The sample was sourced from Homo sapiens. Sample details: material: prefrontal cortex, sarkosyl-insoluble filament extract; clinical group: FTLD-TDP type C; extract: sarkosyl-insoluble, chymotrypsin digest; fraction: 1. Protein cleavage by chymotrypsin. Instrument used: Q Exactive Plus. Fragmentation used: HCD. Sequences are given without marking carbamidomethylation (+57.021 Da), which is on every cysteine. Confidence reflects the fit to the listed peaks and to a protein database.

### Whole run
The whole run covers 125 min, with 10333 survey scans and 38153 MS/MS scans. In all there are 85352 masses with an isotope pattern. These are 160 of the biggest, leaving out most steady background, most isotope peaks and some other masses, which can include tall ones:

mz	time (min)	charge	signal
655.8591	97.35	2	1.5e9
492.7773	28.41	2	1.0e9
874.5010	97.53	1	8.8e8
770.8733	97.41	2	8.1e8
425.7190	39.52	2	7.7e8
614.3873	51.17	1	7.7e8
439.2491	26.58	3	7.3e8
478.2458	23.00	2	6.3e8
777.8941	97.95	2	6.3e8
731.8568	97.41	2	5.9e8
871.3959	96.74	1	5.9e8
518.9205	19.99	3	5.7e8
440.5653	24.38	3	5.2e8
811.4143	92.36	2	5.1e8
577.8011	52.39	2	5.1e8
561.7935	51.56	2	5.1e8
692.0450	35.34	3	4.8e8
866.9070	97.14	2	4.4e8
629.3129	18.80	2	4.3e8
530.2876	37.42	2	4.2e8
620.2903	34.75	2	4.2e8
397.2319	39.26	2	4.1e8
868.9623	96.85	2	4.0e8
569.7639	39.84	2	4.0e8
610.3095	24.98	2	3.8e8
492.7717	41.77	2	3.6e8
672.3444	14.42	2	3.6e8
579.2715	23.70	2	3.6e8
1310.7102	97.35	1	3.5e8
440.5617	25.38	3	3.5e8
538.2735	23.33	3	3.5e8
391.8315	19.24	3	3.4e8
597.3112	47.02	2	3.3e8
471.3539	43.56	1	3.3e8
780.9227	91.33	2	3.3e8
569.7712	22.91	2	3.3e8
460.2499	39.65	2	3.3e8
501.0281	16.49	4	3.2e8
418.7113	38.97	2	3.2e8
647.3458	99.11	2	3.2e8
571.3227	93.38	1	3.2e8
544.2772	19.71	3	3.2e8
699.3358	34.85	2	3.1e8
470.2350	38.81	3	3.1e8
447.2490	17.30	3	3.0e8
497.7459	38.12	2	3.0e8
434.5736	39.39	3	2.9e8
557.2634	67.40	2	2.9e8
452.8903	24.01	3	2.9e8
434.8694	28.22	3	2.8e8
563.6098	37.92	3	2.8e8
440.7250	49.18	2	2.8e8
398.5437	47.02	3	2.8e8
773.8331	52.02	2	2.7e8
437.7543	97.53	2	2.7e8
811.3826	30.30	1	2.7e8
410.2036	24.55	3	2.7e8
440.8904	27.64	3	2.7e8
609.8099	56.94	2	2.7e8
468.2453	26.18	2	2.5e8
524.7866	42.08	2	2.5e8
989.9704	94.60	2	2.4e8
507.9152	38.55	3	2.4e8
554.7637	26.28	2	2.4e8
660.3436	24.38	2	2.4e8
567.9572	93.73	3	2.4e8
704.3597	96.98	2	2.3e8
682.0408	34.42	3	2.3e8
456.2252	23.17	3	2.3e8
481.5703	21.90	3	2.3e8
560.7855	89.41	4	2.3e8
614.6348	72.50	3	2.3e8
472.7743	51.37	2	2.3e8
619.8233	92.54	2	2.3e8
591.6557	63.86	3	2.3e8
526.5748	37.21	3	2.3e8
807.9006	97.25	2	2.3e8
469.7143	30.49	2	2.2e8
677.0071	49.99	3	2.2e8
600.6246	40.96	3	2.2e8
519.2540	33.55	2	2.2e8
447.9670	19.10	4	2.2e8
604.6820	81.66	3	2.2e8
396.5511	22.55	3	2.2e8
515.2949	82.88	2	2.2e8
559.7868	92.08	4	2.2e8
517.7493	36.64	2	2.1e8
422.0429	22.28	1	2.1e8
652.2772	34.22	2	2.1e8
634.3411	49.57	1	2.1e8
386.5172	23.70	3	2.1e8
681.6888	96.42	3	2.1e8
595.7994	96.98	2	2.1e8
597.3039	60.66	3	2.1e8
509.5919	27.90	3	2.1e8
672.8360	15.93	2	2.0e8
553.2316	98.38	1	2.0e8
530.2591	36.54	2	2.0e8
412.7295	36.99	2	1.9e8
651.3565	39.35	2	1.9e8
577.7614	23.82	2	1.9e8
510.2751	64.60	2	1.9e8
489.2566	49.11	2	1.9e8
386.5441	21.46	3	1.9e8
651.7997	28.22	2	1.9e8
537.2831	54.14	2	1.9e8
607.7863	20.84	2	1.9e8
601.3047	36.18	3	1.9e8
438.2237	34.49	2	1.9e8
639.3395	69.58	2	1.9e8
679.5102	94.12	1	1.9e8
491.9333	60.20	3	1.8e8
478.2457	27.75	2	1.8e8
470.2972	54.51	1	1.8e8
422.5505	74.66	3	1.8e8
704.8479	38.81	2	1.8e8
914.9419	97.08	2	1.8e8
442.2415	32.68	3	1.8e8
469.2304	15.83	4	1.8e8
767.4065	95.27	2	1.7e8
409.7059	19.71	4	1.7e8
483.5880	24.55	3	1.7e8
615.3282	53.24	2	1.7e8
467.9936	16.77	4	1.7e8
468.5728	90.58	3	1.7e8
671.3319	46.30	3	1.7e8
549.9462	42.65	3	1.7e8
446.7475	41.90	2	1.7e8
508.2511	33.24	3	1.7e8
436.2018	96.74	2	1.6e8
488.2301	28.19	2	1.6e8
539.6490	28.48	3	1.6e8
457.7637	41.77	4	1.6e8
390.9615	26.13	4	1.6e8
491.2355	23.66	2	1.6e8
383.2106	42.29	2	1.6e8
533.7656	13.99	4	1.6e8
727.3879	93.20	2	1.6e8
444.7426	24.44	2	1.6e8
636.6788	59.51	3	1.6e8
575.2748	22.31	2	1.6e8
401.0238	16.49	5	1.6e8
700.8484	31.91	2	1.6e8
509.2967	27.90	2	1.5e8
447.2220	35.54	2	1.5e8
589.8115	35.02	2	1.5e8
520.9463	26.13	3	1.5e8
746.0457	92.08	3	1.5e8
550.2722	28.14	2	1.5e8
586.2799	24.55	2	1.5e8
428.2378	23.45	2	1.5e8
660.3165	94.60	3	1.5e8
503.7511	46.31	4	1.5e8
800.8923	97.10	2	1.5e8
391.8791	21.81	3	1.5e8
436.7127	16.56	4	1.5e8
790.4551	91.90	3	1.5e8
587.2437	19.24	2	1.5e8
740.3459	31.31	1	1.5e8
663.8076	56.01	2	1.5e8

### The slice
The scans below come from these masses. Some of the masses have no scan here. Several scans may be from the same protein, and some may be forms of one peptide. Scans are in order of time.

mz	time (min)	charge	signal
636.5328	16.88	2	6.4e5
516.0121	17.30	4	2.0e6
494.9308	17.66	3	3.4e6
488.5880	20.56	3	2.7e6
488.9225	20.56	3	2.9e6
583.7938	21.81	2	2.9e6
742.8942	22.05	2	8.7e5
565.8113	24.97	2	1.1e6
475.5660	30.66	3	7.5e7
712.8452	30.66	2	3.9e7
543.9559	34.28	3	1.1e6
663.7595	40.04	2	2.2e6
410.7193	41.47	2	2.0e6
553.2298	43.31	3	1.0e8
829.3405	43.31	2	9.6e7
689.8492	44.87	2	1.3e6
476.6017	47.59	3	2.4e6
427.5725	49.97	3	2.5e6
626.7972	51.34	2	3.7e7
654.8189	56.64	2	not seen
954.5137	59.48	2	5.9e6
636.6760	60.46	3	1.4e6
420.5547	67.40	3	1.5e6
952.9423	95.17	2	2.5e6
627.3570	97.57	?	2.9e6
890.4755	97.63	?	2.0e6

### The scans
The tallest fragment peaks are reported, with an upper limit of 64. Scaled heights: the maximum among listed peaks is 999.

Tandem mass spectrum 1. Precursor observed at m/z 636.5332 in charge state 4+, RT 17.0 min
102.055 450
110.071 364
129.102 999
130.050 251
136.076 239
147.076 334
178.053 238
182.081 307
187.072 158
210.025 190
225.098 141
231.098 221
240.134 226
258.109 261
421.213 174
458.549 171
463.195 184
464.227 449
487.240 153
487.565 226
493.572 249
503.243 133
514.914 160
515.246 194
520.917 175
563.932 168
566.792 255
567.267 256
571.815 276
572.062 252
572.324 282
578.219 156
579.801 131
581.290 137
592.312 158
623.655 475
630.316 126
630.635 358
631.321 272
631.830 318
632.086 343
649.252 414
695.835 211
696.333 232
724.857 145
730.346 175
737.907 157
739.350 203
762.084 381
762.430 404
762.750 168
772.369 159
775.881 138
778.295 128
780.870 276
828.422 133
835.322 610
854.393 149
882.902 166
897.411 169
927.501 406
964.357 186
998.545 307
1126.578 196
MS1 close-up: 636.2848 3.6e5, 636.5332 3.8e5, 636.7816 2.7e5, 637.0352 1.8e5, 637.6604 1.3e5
Interpreted peaks: 182.081 [y1], 463.195 [y4], 578.219 [y5], 649.252 [y6], 778.295 [y7], 835.322 [y8], 964.357 [y9], 566.792 [b9 2+], 631.321 [b10 2+], 421.213 [b10 3+], 695.835 [b11 2+], 464.227 [b11 3+], 739.350 [b12 2+], 854.393 [b14 2+], 882.902 [b15 2+], 240.134 [b2-H2O], 730.346 [b12-H2O 2+], 780.870 [b13-H2O 2+], 258.109 [int(GEA)], 102.055 [imm. E], 110.071 [imm. H], 136.076 [imm. Y], 696.333 [b11 2+ M+1]
Best hit: KEPERQVQHEESTEGEADHSGY as its M+1 isotope
Chance of being right: 0.99
Protein: Ubiquitin recognition factor in ER-associated degradation protein 1 (UFD1, Q92890)

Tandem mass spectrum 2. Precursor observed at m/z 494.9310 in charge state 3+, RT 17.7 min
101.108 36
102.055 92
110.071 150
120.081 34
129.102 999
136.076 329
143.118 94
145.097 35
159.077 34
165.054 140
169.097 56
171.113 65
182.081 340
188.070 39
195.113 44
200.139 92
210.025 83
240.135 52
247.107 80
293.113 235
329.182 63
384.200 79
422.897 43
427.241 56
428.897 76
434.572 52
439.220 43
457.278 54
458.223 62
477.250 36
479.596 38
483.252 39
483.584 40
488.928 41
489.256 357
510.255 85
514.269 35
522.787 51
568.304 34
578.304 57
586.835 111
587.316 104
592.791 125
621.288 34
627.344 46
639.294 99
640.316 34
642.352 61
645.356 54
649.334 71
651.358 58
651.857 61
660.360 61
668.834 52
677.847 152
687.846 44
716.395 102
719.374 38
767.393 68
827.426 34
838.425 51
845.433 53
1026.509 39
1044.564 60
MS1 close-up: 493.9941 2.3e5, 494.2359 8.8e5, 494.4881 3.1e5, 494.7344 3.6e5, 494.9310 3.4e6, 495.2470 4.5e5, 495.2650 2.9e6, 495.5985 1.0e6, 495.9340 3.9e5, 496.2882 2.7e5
Interpreted peaks: 182.081 [y1], 439.220 [y3], 510.255 [y4], 639.294 [y5], 767.393 [y6], 384.200 [y6 2+], 838.425 [y7], 1026.509 [y9], 592.791 [y11 2+], 649.334 [y12 2+], 677.847 [y13 2+], 457.278 [b5], 645.356 [b7], 716.395 [b8], 1044.564 [b11], 522.787 [b11 2+], 586.835 [b12 2+], 651.358 [b13 2+], 293.113 [y2-H2O], 621.288 [y5-H2O], 668.834 [y13-H2O 2+], 169.097 [b2-NH3], 627.344 [b7-H2O], 514.269 [b11-NH3 2+], 642.352 [b13-H2O 2+], 101.108 [a1], 488.928 [prec-H2O 3+], 489.256 [prec-NH3 3+], 143.118 [int(GL-CO)], 159.077 [int(GT)], 171.113 [int(GL)], 200.139 [int(AK)], 329.182 [int(AKE)], 458.223 [int(EAKE)], 102.055 [imm. E], 136.076 [imm. Y], 651.857 [b13 2+ M+1]
Best hit: KGLGTSTAKEAKEY
Chance of being right: 0.99
Protein: DNA topoisomerase 2-beta (TOP2B, Q02880)

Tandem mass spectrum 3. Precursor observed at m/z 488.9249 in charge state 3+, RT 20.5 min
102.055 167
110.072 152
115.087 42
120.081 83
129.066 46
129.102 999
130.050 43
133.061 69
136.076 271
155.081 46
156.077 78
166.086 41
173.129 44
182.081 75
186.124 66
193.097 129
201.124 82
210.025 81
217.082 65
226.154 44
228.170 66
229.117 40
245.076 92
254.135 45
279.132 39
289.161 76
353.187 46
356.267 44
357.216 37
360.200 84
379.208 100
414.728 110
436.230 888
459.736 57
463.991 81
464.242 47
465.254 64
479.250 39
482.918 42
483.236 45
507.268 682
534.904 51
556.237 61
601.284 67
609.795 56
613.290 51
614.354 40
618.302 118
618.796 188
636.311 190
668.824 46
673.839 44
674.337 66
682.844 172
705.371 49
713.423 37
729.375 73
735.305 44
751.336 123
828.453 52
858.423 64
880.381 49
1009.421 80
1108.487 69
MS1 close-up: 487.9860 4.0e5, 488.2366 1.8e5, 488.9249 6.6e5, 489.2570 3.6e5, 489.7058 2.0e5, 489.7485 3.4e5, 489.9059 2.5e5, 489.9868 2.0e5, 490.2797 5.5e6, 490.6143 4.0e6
Interpreted peaks: 166.086 [y1], 379.208 [y3], 436.230 [y4], 507.268 [y5], 254.135 [y5 2+], 636.311 [y6], 751.336 [y7], 880.381 [y8], 1009.421 [y9], 1108.487 [y10], 618.796 [y11 2+], 682.844 [y12 2+], 228.170 [b2], 356.267 [b3], 713.423 [b6], 357.216 [b6 2+], 828.453 [b7], 414.728 [b7 2+], 479.250 [b8 2+], 618.302 [y6-H2O], 609.795 [y11-H2O 2+], 673.839 [y12-H2O 2+], 674.337 [y12-NH3 2+], 482.918 [prec-NH3 3+], 129.066 [int(AG)], 201.124 [int(VE-CO)], 217.082 [int(ED-CO)], 229.117 [int(VE)], 245.076 [int(ED)], 102.055 [imm. E], 120.081 [imm. F]
Best hit: VKKVEEDEAGGRF as its M+1 isotope
Chance of being right: 0.90
Protein: Ubiquitin recognition factor in ER-associated degradation protein 1 (UFD1, Q92890)

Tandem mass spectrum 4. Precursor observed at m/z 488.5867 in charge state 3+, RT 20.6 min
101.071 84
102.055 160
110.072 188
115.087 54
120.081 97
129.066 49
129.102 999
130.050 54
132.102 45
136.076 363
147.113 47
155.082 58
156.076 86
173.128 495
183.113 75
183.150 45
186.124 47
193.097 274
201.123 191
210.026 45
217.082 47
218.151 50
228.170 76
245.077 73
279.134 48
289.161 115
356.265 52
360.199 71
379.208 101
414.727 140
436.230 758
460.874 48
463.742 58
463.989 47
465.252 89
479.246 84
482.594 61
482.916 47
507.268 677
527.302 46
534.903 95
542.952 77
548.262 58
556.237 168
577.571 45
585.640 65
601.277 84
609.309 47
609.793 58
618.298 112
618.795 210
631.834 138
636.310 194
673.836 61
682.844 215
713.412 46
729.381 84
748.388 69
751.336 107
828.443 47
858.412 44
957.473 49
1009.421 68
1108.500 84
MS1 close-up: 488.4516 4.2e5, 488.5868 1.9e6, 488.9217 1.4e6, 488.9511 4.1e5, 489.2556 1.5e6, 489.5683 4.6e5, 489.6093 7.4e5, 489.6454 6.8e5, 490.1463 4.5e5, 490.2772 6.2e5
Interpreted peaks: 379.208 [y3], 436.230 [y4], 507.268 [y5], 636.310 [y6], 751.336 [y7], 1009.421 [y9], 1108.500 [y10], 618.795 [y11 2+], 682.844 [y12 2+], 228.170 [b2], 356.265 [b3], 713.412 [b6], 828.443 [b7], 414.727 [b7 2+], 479.246 [b8 2+], 618.298 [y6-H2O], 609.793 [y11-H2O 2+], 673.836 [y12-H2O 2+], 482.916 [prec-NH3 3+], 102.055 [imm. E], 120.081 [imm. F]
Best hit: VKKVEEDEAGGRF
Chance of being right: 0.99
Protein: Ubiquitin recognition factor in ER-associated degradation protein 1 (UFD1, Q92890)

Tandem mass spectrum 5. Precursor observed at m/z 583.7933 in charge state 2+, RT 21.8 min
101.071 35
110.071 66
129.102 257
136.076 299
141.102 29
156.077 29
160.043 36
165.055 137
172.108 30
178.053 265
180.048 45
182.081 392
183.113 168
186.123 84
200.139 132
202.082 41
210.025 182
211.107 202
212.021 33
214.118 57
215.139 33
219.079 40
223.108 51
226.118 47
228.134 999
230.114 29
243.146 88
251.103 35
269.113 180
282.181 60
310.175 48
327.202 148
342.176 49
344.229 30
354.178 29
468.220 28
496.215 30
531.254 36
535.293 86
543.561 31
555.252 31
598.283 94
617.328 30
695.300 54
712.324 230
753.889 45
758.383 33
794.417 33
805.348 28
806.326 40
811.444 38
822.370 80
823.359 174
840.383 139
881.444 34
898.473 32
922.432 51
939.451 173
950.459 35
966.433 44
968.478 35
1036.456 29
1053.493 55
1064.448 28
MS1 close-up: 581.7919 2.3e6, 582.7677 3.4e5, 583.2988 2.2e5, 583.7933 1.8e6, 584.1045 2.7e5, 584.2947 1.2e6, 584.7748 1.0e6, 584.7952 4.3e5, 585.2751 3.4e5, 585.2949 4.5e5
Interpreted peaks: 182.081 [y1], 269.113 [y2], 598.283 [y5], 712.324 [y6], 840.383 [y7], 939.451 [y8], 1053.493 [y9], 228.134 [b2], 327.202 [b3], 811.444 [b7], 898.473 [b8], 251.103 [y2-H2O], 695.300 [y6-NH3], 822.370 [y7-H2O], 823.359 [y7-NH3], 922.432 [y8-NH3], 211.107 [b2-NH3], 310.175 [b3-NH3], 794.417 [b7-NH3], 881.444 [b8-NH3], 968.478 [b9-NH3], 200.139 [a2], 186.123 [int(NV-CO)], 202.082 [int(NS)], 214.118 [int(NV)], 243.146 [int(NK)], 342.176 [int(NVQ)], 101.071 [imm. Q], 136.076 [imm. Y]
Best hit: LNVQNKNSSY
Chance of being right: 0.99
Protein: Tubulin beta-4B chain (TUBB4B, P68371) (or a close relative)

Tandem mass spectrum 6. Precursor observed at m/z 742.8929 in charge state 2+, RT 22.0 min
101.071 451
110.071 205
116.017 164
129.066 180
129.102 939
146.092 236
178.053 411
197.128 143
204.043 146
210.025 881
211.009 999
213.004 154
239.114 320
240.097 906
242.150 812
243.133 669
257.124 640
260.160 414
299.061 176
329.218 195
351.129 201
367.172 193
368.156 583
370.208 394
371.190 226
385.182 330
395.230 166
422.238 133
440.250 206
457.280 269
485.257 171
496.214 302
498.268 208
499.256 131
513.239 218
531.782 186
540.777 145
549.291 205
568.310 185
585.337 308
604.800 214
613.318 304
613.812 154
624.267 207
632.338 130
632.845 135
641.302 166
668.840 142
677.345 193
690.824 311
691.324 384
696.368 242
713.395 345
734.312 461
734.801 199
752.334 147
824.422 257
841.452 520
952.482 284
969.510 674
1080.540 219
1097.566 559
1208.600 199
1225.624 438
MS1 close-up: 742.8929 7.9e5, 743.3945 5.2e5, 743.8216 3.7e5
Interpreted peaks: 260.160 [y2], 329.218 [b3], 457.280 [b4], 585.337 [b5], 713.395 [b6], 841.452 [b7], 969.510 [b8], 485.257 [b8 2+], 1097.566 [b9], 549.291 [b9 2+], 1225.624 [b10], 613.318 [b10 2+], 677.345 [b11 2+], 242.150 [y2-H2O], 243.133 [y2-NH3], 370.208 [y3-H2O], 371.190 [y3-NH3], 498.268 [y4-H2O], 499.256 [y4-NH3], 440.250 [b4-NH3], 568.310 [b5-NH3], 696.368 [b6-NH3], 824.422 [b7-NH3], 952.482 [b8-NH3], 1080.540 [b9-NH3], 540.777 [b9-NH3 2+], 1208.600 [b10-NH3], 604.800 [b10-NH3 2+], 668.840 [b11-NH3 2+], 385.182 [int(QQQ)], 513.239 [int(QQQQ)], 101.071 [imm. Q]
Best hit: KSLQQQQQQQQL
Chance of being right: 0.99
Protein: Misshapen-like kinase 1 (MINK1, Q8N4C8)

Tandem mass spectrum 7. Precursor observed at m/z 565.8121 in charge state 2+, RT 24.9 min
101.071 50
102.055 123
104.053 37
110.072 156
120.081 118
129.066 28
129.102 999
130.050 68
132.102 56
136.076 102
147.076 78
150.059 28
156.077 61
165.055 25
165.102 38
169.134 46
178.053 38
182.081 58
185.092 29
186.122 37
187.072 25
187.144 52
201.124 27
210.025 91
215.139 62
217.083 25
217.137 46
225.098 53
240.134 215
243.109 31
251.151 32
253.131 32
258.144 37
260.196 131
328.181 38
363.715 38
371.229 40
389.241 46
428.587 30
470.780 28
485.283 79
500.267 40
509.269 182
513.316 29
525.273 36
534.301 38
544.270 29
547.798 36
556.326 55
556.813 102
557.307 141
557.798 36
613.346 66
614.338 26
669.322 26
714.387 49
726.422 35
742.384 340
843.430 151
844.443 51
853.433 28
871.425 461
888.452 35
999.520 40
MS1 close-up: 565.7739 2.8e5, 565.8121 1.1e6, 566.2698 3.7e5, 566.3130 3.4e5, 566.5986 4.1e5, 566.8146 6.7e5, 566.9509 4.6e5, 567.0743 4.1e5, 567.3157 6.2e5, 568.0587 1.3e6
Interpreted peaks: 132.102 [y1], 260.196 [y2], 389.241 [y3], 485.283 [b4], 556.326 [b5], 613.346 [b6], 742.384 [b7], 871.425 [b8], 999.520 [b9], 500.267 [b9 2+], 371.229 [y3-H2O], 714.387 [a7], 843.430 [a8], 101.071 [imm. Q], 102.055 [imm. E]
Best hit: SRIQAGEEKL
Chance of being right: 0.99
Protein: Long-chain fatty acid transport protein 4 (SLC27A4, Q6P1M0)

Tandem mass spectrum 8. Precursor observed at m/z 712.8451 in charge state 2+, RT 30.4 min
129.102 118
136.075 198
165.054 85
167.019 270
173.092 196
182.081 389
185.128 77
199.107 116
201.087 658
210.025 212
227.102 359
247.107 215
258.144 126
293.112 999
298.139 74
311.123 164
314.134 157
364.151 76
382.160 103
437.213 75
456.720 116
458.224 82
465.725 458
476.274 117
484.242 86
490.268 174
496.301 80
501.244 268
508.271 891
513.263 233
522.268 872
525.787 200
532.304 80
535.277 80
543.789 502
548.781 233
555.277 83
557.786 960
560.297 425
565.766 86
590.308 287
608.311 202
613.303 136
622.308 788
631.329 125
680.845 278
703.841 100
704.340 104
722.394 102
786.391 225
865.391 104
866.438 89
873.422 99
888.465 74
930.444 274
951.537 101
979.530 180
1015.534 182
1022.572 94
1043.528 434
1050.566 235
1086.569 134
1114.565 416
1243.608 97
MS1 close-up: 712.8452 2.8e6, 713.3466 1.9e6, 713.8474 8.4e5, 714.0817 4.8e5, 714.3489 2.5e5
Interpreted peaks: 182.081 [y1], 311.123 [y2], 382.160 [y3], 865.391 [y8], 560.297 [b5], 786.391 [b7], 873.422 [b8], 437.213 [b8 2+], 930.444 [b9], 465.725 [b9 2+], 1043.528 [b10], 522.268 [b10 2+], 1114.565 [b11], 557.786 [b11 2+], 1243.608 [b12], 622.308 [b12 2+], 293.112 [y2-H2O], 364.151 [y3-H2O], 496.301 [b5-CH4SO], 722.394 [b7-CH4SO], 456.720 [b9-H2O 2+], 979.530 [b10-CH4SO], 513.263 [b10-H2O 2+], 1050.566 [b11-CH4SO], 548.781 [b11-H2O 2+], 613.303 [b12-H2O 2+], 532.304 [a5], 1015.534 [a10], 1086.569 [a11], 680.845 [prec-CH4SO 2+], 703.841 [prec-H2O 2+], 173.092 [int(AE-CO)], 185.128 [int(LA)], 199.107 [int(PE-CO)], 201.087 [int(AE)], 227.102 [int(PE)], 258.144 [int(SGL)], 298.139 [int(APE)], 314.134 [int(PES)], 484.242 [int(PESGL)], 555.277 [int(PESGLA)], 136.075 [imm. Y], 704.340 [prec-H2O 2+ M+1]
Best hit: RKM[Oxidation]GAPESGLAEY
Chance of being right: 0.99
Protein: Ferritin heavy chain (FTH1, P02794)

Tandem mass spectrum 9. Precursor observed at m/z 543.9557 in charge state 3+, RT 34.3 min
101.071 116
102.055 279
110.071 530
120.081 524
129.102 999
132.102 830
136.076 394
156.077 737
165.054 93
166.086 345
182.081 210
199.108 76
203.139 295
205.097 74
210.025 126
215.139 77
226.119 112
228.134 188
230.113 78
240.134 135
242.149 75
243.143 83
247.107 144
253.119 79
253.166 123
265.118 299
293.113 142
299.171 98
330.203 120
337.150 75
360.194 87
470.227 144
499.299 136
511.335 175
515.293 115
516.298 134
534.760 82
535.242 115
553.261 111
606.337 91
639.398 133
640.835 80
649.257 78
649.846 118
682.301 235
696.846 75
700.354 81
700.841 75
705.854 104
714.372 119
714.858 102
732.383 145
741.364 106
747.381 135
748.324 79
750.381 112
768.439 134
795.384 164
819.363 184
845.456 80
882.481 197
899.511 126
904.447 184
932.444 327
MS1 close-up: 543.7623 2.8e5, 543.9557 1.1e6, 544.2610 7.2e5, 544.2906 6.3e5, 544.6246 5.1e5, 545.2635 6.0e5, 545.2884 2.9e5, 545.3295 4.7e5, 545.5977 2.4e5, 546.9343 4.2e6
Interpreted peaks: 132.102 [y1], 203.139 [y2], 511.335 [b4], 639.398 [b5], 768.439 [b6], 882.481 [b7], 606.337 [b10 2+], 649.846 [b11 2+], 714.372 [b12 2+], 750.381 [y13-NH3 2+], 253.166 [b2-NH3], 640.835 [b11-H2O 2+], 705.854 [b12-NH3 2+], 741.364 [b13-NH3 2+], 101.071 [imm. Q], 102.055 [imm. E]
Best hit: LRLQQENKSNSEAL
Chance of being right: 0.99
Protein: Misshapen-like kinase 1 (MINK1, Q8N4C8)

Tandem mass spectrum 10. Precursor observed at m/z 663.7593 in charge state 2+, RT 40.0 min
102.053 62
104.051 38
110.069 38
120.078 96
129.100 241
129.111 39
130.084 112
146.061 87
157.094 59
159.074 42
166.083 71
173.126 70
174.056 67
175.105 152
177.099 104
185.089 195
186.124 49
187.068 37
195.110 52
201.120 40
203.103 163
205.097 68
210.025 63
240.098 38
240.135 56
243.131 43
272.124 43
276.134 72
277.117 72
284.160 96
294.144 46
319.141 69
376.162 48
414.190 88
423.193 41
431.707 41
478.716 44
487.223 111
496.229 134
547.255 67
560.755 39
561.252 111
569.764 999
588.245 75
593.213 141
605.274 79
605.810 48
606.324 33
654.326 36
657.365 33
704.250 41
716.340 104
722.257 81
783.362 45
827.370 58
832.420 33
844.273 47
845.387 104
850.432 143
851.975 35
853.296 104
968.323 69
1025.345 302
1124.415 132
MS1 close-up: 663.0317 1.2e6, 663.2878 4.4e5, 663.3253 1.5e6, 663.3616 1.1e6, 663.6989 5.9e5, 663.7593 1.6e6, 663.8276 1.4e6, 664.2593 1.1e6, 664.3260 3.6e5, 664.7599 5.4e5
Interpreted peaks: 319.141 [y2], 376.162 [y3], 593.213 [y5], 722.257 [y6], 853.296 [y7], 968.323 [y8], 1025.345 [y9], 1124.415 [y10], 203.103 [b2], 704.250 [y6-H2O], 185.089 [b2-H2O], 284.160 [b3-H2O], 272.124 [int(VGD)], 104.051 [imm. M], 110.069 [imm. H]
Best hit: TTVGDMEGCGHY
Chance of being right: 0.99
Protein: Misshapen-like kinase 1 (MINK1, Q8N4C8)

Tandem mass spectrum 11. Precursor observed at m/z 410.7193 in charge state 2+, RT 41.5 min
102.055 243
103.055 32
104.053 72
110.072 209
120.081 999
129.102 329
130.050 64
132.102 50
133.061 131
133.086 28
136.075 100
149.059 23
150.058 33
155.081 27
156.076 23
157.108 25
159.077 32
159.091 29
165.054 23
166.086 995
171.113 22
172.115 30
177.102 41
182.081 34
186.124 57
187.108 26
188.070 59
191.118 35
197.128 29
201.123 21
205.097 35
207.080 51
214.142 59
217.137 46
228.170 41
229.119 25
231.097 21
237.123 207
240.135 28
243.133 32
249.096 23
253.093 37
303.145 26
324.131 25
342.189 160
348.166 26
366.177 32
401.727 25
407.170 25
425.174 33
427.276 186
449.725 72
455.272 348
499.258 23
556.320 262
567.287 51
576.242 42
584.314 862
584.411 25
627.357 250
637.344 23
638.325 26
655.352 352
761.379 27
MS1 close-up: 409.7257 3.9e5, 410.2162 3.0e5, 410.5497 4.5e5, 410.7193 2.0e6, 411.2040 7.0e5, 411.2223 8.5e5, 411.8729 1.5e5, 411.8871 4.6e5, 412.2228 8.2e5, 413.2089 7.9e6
Interpreted peaks: 166.086 [y1], 237.123 [y2], 342.189 [b3], 455.272 [b4], 584.314 [b5], 655.352 [b6], 567.287 [b5-NH3], 637.344 [b6-H2O], 638.325 [b6-NH3], 427.276 [a4], 556.320 [a5], 627.357 [a6], 243.133 [int(IE)], 102.055 [imm. E], 120.081 [imm. F]
Best hit: RANIEAF
Chance of being right: 0.85
Lower-ranked matches: RGQELAF - 0.10
Protein: Striatin-interacting protein 2 (STRIP2, Q9ULQ0)

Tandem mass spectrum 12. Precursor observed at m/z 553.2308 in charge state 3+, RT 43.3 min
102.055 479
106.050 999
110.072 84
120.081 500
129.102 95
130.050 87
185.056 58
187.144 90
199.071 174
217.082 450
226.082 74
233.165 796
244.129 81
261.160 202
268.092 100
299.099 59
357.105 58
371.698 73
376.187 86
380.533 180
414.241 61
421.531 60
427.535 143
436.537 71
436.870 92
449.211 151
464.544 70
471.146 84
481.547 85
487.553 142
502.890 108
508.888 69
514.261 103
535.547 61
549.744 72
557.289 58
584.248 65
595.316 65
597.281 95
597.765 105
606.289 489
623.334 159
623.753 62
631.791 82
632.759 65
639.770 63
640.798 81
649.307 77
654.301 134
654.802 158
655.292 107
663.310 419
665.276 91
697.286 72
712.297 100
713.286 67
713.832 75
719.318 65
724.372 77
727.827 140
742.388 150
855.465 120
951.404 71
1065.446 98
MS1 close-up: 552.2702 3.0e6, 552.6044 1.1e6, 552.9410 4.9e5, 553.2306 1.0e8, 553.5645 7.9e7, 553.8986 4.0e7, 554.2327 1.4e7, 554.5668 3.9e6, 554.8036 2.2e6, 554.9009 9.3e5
Interpreted peaks: 106.050 [y1], 261.160 [b2], 376.187 [b3], 742.388 [b6], 371.698 [b6 2+], 855.465 [b7], 514.261 [b9 2+], 597.765 [b10 2+], 712.297 [b12 2+], 217.082 [y2-H2O], 244.129 [b4-NH3 2+], 623.334 [b5-H2O], 724.372 [b6-H2O], 606.289 [b11-H3PO4 2+], 663.310 [b12-H3PO4 2+], 727.827 [b13-H3PO4 2+], 233.165 [a2], 102.055 [imm. E], 110.072 [imm. H], 120.081 [imm. F]
Best hit: LFDKHTLGDS[Phospho]DNES
Chance of being right: 0.98
Protein: Ferritin heavy chain (FTH1, P02794)

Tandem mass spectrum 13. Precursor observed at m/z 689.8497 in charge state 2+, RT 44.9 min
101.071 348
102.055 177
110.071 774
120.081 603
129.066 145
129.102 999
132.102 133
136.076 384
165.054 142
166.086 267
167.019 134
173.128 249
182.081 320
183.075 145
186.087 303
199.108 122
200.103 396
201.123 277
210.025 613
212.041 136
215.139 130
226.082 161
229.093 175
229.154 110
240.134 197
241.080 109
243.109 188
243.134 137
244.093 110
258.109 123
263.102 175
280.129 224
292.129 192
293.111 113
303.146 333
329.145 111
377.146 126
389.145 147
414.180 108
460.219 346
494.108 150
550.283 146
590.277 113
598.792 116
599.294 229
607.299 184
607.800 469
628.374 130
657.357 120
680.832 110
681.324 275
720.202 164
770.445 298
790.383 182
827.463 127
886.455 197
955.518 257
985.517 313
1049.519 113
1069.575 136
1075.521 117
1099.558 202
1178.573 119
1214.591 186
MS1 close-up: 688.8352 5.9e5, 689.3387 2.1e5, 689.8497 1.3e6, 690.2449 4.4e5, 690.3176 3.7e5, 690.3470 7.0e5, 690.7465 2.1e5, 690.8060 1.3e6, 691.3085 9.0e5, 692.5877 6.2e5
Interpreted peaks: 182.081 [y1], 657.357 [b6], 770.445 [b7], 827.463 [b8], 955.518 [b9], 1069.575 [b10], 292.129 [y2-H2O], 293.111 [y2-NH3], 1075.521 [y9-NH3], 101.071 [imm. Q], 102.055 [imm. E], 136.076 [imm. Y]
Best hit: KGTIQELGQNQY
Chance of being right: 0.90
Lower-ranked matches: KKELEEEVNNF - 0.05
Protein: DNA topoisomerase 2-beta (TOP2B, Q02880)

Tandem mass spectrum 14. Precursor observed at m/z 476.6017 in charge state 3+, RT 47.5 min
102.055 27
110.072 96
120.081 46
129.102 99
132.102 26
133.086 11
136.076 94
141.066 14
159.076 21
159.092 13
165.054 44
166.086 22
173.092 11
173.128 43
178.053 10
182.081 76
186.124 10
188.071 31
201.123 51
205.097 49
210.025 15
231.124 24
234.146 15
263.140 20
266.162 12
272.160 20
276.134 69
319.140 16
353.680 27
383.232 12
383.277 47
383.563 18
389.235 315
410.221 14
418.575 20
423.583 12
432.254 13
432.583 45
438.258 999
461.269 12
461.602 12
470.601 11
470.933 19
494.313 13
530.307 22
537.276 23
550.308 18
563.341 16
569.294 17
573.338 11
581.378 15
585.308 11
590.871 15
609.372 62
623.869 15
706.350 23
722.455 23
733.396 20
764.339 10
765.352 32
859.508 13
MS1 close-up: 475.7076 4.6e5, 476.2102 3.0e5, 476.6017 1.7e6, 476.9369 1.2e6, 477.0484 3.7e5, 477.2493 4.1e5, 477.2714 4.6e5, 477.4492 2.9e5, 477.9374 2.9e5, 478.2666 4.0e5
Interpreted peaks: 182.081 [y1], 569.294 [y5], 706.350 [y6], 353.680 [y6 2+], 410.221 [y7 2+], 383.277 [b3], 609.372 [b5], 722.455 [b6], 859.508 [b7], 494.313 [b8 2+], 573.338 [b10 2+], 623.869 [b11 2+], 581.378 [a5], 470.601 [prec-H2O 3+], 470.933 [prec-NH3 3+], 102.055 [imm. E], 110.072 [imm. H], 136.076 [imm. Y]
Best hit: RLLPELHKTGTY
Chance of being right: 0.90
Protein: Long-chain fatty acid transport protein 4 (SLC27A4, Q6P1M0)

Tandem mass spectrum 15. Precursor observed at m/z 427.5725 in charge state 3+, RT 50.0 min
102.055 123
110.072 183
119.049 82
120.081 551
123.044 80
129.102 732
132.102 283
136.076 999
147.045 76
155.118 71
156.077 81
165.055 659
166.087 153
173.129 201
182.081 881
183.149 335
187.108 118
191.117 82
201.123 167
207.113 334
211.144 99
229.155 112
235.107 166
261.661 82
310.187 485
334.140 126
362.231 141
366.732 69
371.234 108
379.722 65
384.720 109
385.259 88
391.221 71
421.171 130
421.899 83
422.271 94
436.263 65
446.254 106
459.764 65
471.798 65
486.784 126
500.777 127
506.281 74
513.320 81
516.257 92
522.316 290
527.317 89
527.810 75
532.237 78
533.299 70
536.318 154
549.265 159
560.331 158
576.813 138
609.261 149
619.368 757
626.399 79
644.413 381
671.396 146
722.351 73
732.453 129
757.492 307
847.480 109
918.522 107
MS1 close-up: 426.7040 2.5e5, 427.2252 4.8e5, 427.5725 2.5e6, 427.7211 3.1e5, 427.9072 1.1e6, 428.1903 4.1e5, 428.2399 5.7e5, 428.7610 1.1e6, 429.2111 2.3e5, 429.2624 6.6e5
Interpreted peaks: 132.102 [y1], 229.155 [y2], 385.259 [y3], 522.316 [y4], 261.661 [y4 2+], 619.368 [y5], 310.187 [y5 2+], 732.453 [y6], 366.732 [y6 2+], 847.480 [y7], 918.522 [y8], 459.764 [y8 2+], 533.299 [y9 2+], 576.813 [y10 2+], 549.265 [b5], 211.144 [y2-H2O], 532.237 [b5-NH3], 421.899 [prec-NH3 3+], 334.140 [int(FAD)], 391.221 [int(PHR)], 421.171 [int(SFAD)], 110.072 [imm. H], 120.081 [imm. F]
Best hit: KSFADLPHRPL
Chance of being right: 0.90
Protein: Misshapen-like kinase 1 (MINK1, Q8N4C8)

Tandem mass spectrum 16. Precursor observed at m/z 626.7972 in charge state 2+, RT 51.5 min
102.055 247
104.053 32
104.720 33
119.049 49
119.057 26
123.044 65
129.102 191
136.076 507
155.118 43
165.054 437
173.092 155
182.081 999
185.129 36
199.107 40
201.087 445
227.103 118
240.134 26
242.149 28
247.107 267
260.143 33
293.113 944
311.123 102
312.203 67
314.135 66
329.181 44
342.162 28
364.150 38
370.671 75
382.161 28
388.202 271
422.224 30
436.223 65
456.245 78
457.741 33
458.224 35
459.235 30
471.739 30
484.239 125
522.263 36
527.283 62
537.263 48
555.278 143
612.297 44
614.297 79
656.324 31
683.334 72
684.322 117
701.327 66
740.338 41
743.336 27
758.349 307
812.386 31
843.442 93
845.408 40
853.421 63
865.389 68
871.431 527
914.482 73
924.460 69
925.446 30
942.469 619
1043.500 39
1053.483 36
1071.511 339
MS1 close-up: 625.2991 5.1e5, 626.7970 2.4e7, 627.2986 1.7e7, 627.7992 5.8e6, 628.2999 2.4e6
Compared with scan 8, the neutral mass is about 172.10 Da lighter. Shared peaks include scan 8's y1, y2, y3 and y8. Shifted by that mass: scan 8's b5 to 388.202 (b4 here), b7 to 614.297 (b6 here), b8 to 701.327 (b7 here), b9 to 758.349 (b8 here), b10 to 871.431 (b9 here).
Interpreted peaks: 182.081 [y1], 311.123 [y2], 382.161 [y3], 865.389 [y8], 260.143 [b2], 388.202 [b4], 614.297 [b6], 701.327 [b7], 758.349 [b8], 871.431 [b9], 436.223 [b9 2+], 942.469 [b10], 471.739 [b10 2+], 1071.511 [b11], 293.113 [y2-H2O], 364.150 [y3-H2O], 342.162 [b7-H2O 2+], 740.338 [b8-H2O], 370.671 [b8-H2O 2+], 853.421 [b9-H2O], 924.460 [b10-H2O], 925.446 [b10-NH3], 843.442 [a9], 173.092 [int(AE-CO)], 185.129 [int(LA)], 199.107 [int(PE-CO)], 201.087 [int(AE)], 227.103 [int(PE)], 242.149 [int(GLA)], 314.135 [int(PES)], 329.181 [int(SGLA)], 484.239 [int(PESGL)], 555.278 [int(PESGLA)], 102.055 [imm. E], 104.053 [imm. M], 136.076 [imm. Y]
Best hit: KMGAPESGLAEY
Chance of being right: 0.99
Protein: Ferritin heavy chain (FTH1, P02794)

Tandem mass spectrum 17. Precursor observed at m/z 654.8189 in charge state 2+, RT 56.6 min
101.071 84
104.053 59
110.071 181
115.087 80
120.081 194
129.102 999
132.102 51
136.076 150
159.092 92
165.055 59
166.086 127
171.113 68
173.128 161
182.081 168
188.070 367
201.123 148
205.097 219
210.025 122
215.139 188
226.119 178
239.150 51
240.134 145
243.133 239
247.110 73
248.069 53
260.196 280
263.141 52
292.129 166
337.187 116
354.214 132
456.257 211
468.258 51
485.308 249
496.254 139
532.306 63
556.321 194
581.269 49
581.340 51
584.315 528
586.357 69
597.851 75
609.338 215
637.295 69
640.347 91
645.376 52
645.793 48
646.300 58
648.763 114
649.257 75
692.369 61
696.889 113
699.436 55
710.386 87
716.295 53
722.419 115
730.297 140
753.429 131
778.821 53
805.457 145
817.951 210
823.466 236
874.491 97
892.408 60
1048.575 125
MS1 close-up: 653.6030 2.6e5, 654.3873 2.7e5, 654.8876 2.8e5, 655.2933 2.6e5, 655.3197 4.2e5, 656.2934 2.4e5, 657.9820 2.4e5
Interpreted peaks: nothing assigned
Best hit: unidentified
A peptide near this m/z would explain some peaks: IGSTHILTPQKL (2+, m/z 654.39): 132.102 [y1], 171.113 [b2], 260.196 [y2], 485.308 [y4], 496.254 [b5], 586.357 [y5], 609.338 [b6], 699.436 [y6], 722.419 [b7], 823.466 [b8], 1048.575 [b10]

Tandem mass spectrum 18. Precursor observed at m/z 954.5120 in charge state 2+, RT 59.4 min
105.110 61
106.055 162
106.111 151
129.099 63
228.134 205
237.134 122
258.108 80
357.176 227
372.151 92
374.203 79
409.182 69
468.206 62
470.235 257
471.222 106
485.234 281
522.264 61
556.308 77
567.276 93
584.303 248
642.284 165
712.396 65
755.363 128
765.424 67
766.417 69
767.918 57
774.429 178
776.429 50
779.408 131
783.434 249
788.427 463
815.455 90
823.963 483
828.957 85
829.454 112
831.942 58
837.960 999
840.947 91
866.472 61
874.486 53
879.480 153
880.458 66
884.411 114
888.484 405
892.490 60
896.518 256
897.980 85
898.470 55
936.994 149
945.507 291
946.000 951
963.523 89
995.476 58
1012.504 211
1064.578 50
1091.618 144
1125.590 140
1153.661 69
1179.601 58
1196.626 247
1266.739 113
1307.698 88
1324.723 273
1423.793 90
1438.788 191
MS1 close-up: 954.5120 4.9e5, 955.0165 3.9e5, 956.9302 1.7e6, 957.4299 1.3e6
Interpreted peaks: 470.235 [y4], 642.284 [y6], 755.363 [y7], 884.411 [y8], 1012.504 [y9], 1125.590 [y10], 1196.626 [y11], 1324.723 [y12], 1423.793 [y13], 776.429 [y14 2+], 840.947 [y15 2+], 228.134 [b2], 357.176 [b3], 485.234 [b4], 584.303 [b5], 712.396 [b6], 783.434 [b7], 896.518 [b8], 1153.661 [b10], 1266.739 [b11], 1438.788 [b13], 788.427 [b14 2+], 837.960 [b15 2+], 888.484 [b16 2+], 995.476 [y9-NH3], 1179.601 [y11-NH3], 1307.698 [y12-NH3], 767.918 [y14-NH3 2+], 831.942 [y15-H2O 2+], 468.206 [b4-NH3], 567.276 [b5-NH3], 765.424 [b7-H2O], 828.957 [b15-H2O 2+], 829.454 [b15-NH3 2+], 556.308 [a5], 945.507 [prec-H2O 2+], 946.000 [prec-NH3 2+], 237.134 [int(HV)], 258.108 [int(EQ)], 372.151 [int(NEQ)], 409.182 [int(GDHV)], 471.222 [int(NEQV)]
Best hit: LNEQVKAIKELGDHVTN
Chance of being right: 0.99
Protein: Ferritin heavy chain (FTH1, P02794)

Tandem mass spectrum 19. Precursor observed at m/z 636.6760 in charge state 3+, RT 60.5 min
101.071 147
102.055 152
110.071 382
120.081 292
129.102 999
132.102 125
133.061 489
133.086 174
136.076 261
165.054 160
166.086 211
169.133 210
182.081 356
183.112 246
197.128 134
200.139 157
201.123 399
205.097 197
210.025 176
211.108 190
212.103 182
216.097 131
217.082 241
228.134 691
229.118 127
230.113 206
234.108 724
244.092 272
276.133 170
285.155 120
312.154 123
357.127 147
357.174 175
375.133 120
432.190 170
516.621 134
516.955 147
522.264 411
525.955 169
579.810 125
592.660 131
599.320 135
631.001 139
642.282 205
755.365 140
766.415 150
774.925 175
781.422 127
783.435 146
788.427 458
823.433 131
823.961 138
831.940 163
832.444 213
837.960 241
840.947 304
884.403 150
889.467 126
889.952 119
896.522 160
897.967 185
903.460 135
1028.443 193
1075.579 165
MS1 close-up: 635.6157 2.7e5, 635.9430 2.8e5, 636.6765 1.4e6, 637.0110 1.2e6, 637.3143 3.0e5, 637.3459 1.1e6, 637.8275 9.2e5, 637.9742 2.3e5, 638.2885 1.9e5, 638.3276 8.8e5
Same neutral mass as scan 18, at another charge. Recurring here: scan 18's b7, b8, b14 2+, b15 2+, y6, y7, y8 and y15 2+.
Interpreted peaks: 133.061 [y1], 234.108 [y2], 642.282 [y6], 755.365 [y7], 884.403 [y8], 840.947 [y15 2+], 897.967 [y16 2+], 228.134 [b2], 357.174 [b3], 783.435 [b7], 896.522 [b8], 788.427 [b14 2+], 837.960 [b15 2+], 216.097 [y2-H2O], 217.082 [y2-NH3], 831.940 [y15-H2O 2+], 211.108 [b2-NH3], 766.415 [b7-NH3], 200.139 [a2], 631.001 [prec-NH3 3+], 183.112 [int(VT-H2O)], 201.123 [int(VT)], 244.092 [int(NE)], 101.071 [imm. Q], 102.055 [imm. E], 110.071 [imm. H], 832.444 [y15-H2O 2+ M+1]
Best hit: LNEQVKAIKELGDHVTN
Chance of being right: 0.99
Protein: Ferritin heavy chain (FTH1, P02794)

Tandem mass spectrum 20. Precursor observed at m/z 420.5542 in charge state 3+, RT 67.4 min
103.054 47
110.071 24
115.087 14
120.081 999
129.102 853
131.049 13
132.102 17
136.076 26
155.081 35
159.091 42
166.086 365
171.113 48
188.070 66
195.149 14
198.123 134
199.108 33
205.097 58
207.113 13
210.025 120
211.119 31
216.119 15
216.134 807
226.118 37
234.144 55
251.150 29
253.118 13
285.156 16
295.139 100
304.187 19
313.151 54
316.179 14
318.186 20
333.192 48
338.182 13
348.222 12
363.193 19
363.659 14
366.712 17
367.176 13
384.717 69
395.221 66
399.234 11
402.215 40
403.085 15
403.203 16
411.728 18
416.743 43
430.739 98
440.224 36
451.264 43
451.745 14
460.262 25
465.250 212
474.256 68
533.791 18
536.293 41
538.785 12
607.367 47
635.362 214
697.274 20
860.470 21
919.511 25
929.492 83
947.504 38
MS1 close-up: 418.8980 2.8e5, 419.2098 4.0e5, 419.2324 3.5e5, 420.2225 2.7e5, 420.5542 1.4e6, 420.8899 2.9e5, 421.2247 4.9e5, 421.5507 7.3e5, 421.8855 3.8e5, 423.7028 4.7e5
Interpreted peaks: 166.086 [y1], 313.151 [y2], 399.234 [b3], 536.293 [b4], 635.362 [b5], 318.186 [b5 2+], 366.712 [b6 2+], 395.221 [b7 2+], 860.470 [b8], 430.739 [b8 2+], 947.504 [b9], 474.256 [b9 2+], 929.492 [b9-H2O], 465.250 [b9-H2O 2+], 538.785 [b10-H2O 2+], 607.367 [a5], 919.511 [a9], 155.081 [int(PG)], 226.118 [int(PGA)], 110.071 [imm. H], 120.081 [imm. F]
Best hit: LERHVPGASFF
Chance of being right: 0.99
Protein: Thiosulfate sulfurtransferase (TST, Q16762)

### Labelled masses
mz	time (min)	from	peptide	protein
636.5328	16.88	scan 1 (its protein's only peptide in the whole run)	KEPERQVQHEESTEGEADHSGY as its M+1 isotope	UFD1 (rests on one peptide)
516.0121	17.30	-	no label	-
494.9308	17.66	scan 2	KGLGTSTAKEAKEY	TOP2B
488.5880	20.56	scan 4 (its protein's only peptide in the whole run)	VKKVEEDEAGGRF	UFD1 (rests on one peptide)
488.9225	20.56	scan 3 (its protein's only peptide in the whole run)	VKKVEEDEAGGRF as its M+1 isotope	UFD1 (rests on one peptide)
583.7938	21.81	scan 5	LNVQNKNSSY	TUBB4B (or a close relative)
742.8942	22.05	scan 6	KSLQQQQQQQQL	MINK1
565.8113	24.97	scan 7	SRIQAGEEKL	SLC27A4
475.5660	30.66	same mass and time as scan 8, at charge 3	RKM[Oxidation]GAPESGLAEY	FTH1
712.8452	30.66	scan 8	RKM[Oxidation]GAPESGLAEY	FTH1
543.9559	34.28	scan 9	LRLQQENKSNSEAL	MINK1
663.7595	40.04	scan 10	TTVGDMEGCGHY	MINK1
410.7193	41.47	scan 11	RANIEAF	STRIP2
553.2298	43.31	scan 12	LFDKHTLGDS[Phospho]DNES	FTH1
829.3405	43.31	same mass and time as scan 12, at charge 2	LFDKHTLGDS[Phospho]DNES	FTH1
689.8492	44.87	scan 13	KGTIQELGQNQY	TOP2B
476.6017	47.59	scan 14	RLLPELHKTGTY	SLC27A4
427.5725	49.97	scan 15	KSFADLPHRPL	MINK1
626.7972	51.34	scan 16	KMGAPESGLAEY	FTH1
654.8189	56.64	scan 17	no label	-
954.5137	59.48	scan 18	LNEQVKAIKELGDHVTN	FTH1
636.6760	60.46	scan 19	LNEQVKAIKELGDHVTN	FTH1
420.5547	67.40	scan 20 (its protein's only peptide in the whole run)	LERHVPGASFF	TST (rests on one peptide)
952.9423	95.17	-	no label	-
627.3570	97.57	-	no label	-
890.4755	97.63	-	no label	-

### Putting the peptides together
- Scans 1, 3 and 4: 2 peptides of Ubiquitin recognition factor in ER-associated degradation protein 1 (UFD1, Q92890). These scans cover residues 198-219 and 278-290 of its 307 residues.
- Scans 2 and 13: 2 peptides of DNA topoisomerase 2-beta (TOP2B, Q02880). These scans cover residues 635-648 and 917-928 of its 1626 residues.
- Scans 6, 9, 10 and 15: 4 peptides of Misshapen-like kinase 1 (MINK1, Q8N4C8). These scans cover residues 356-369, 477-488, 1108-1119 and 1155-1165 of its 1332 residues.
- Scans 7 and 14: 2 peptides of Long-chain fatty acid transport protein 4 (SLC27A4, Q6P1M0). These scans cover residues 583-594 and 634-643 of its 643 residues.
- Scans 8, 12, 16, 18 and 19: 4 peptides of Ferritin heavy chain (FTH1, P02794). These scans cover residues 139-155 and 157-183 of its 183 residues.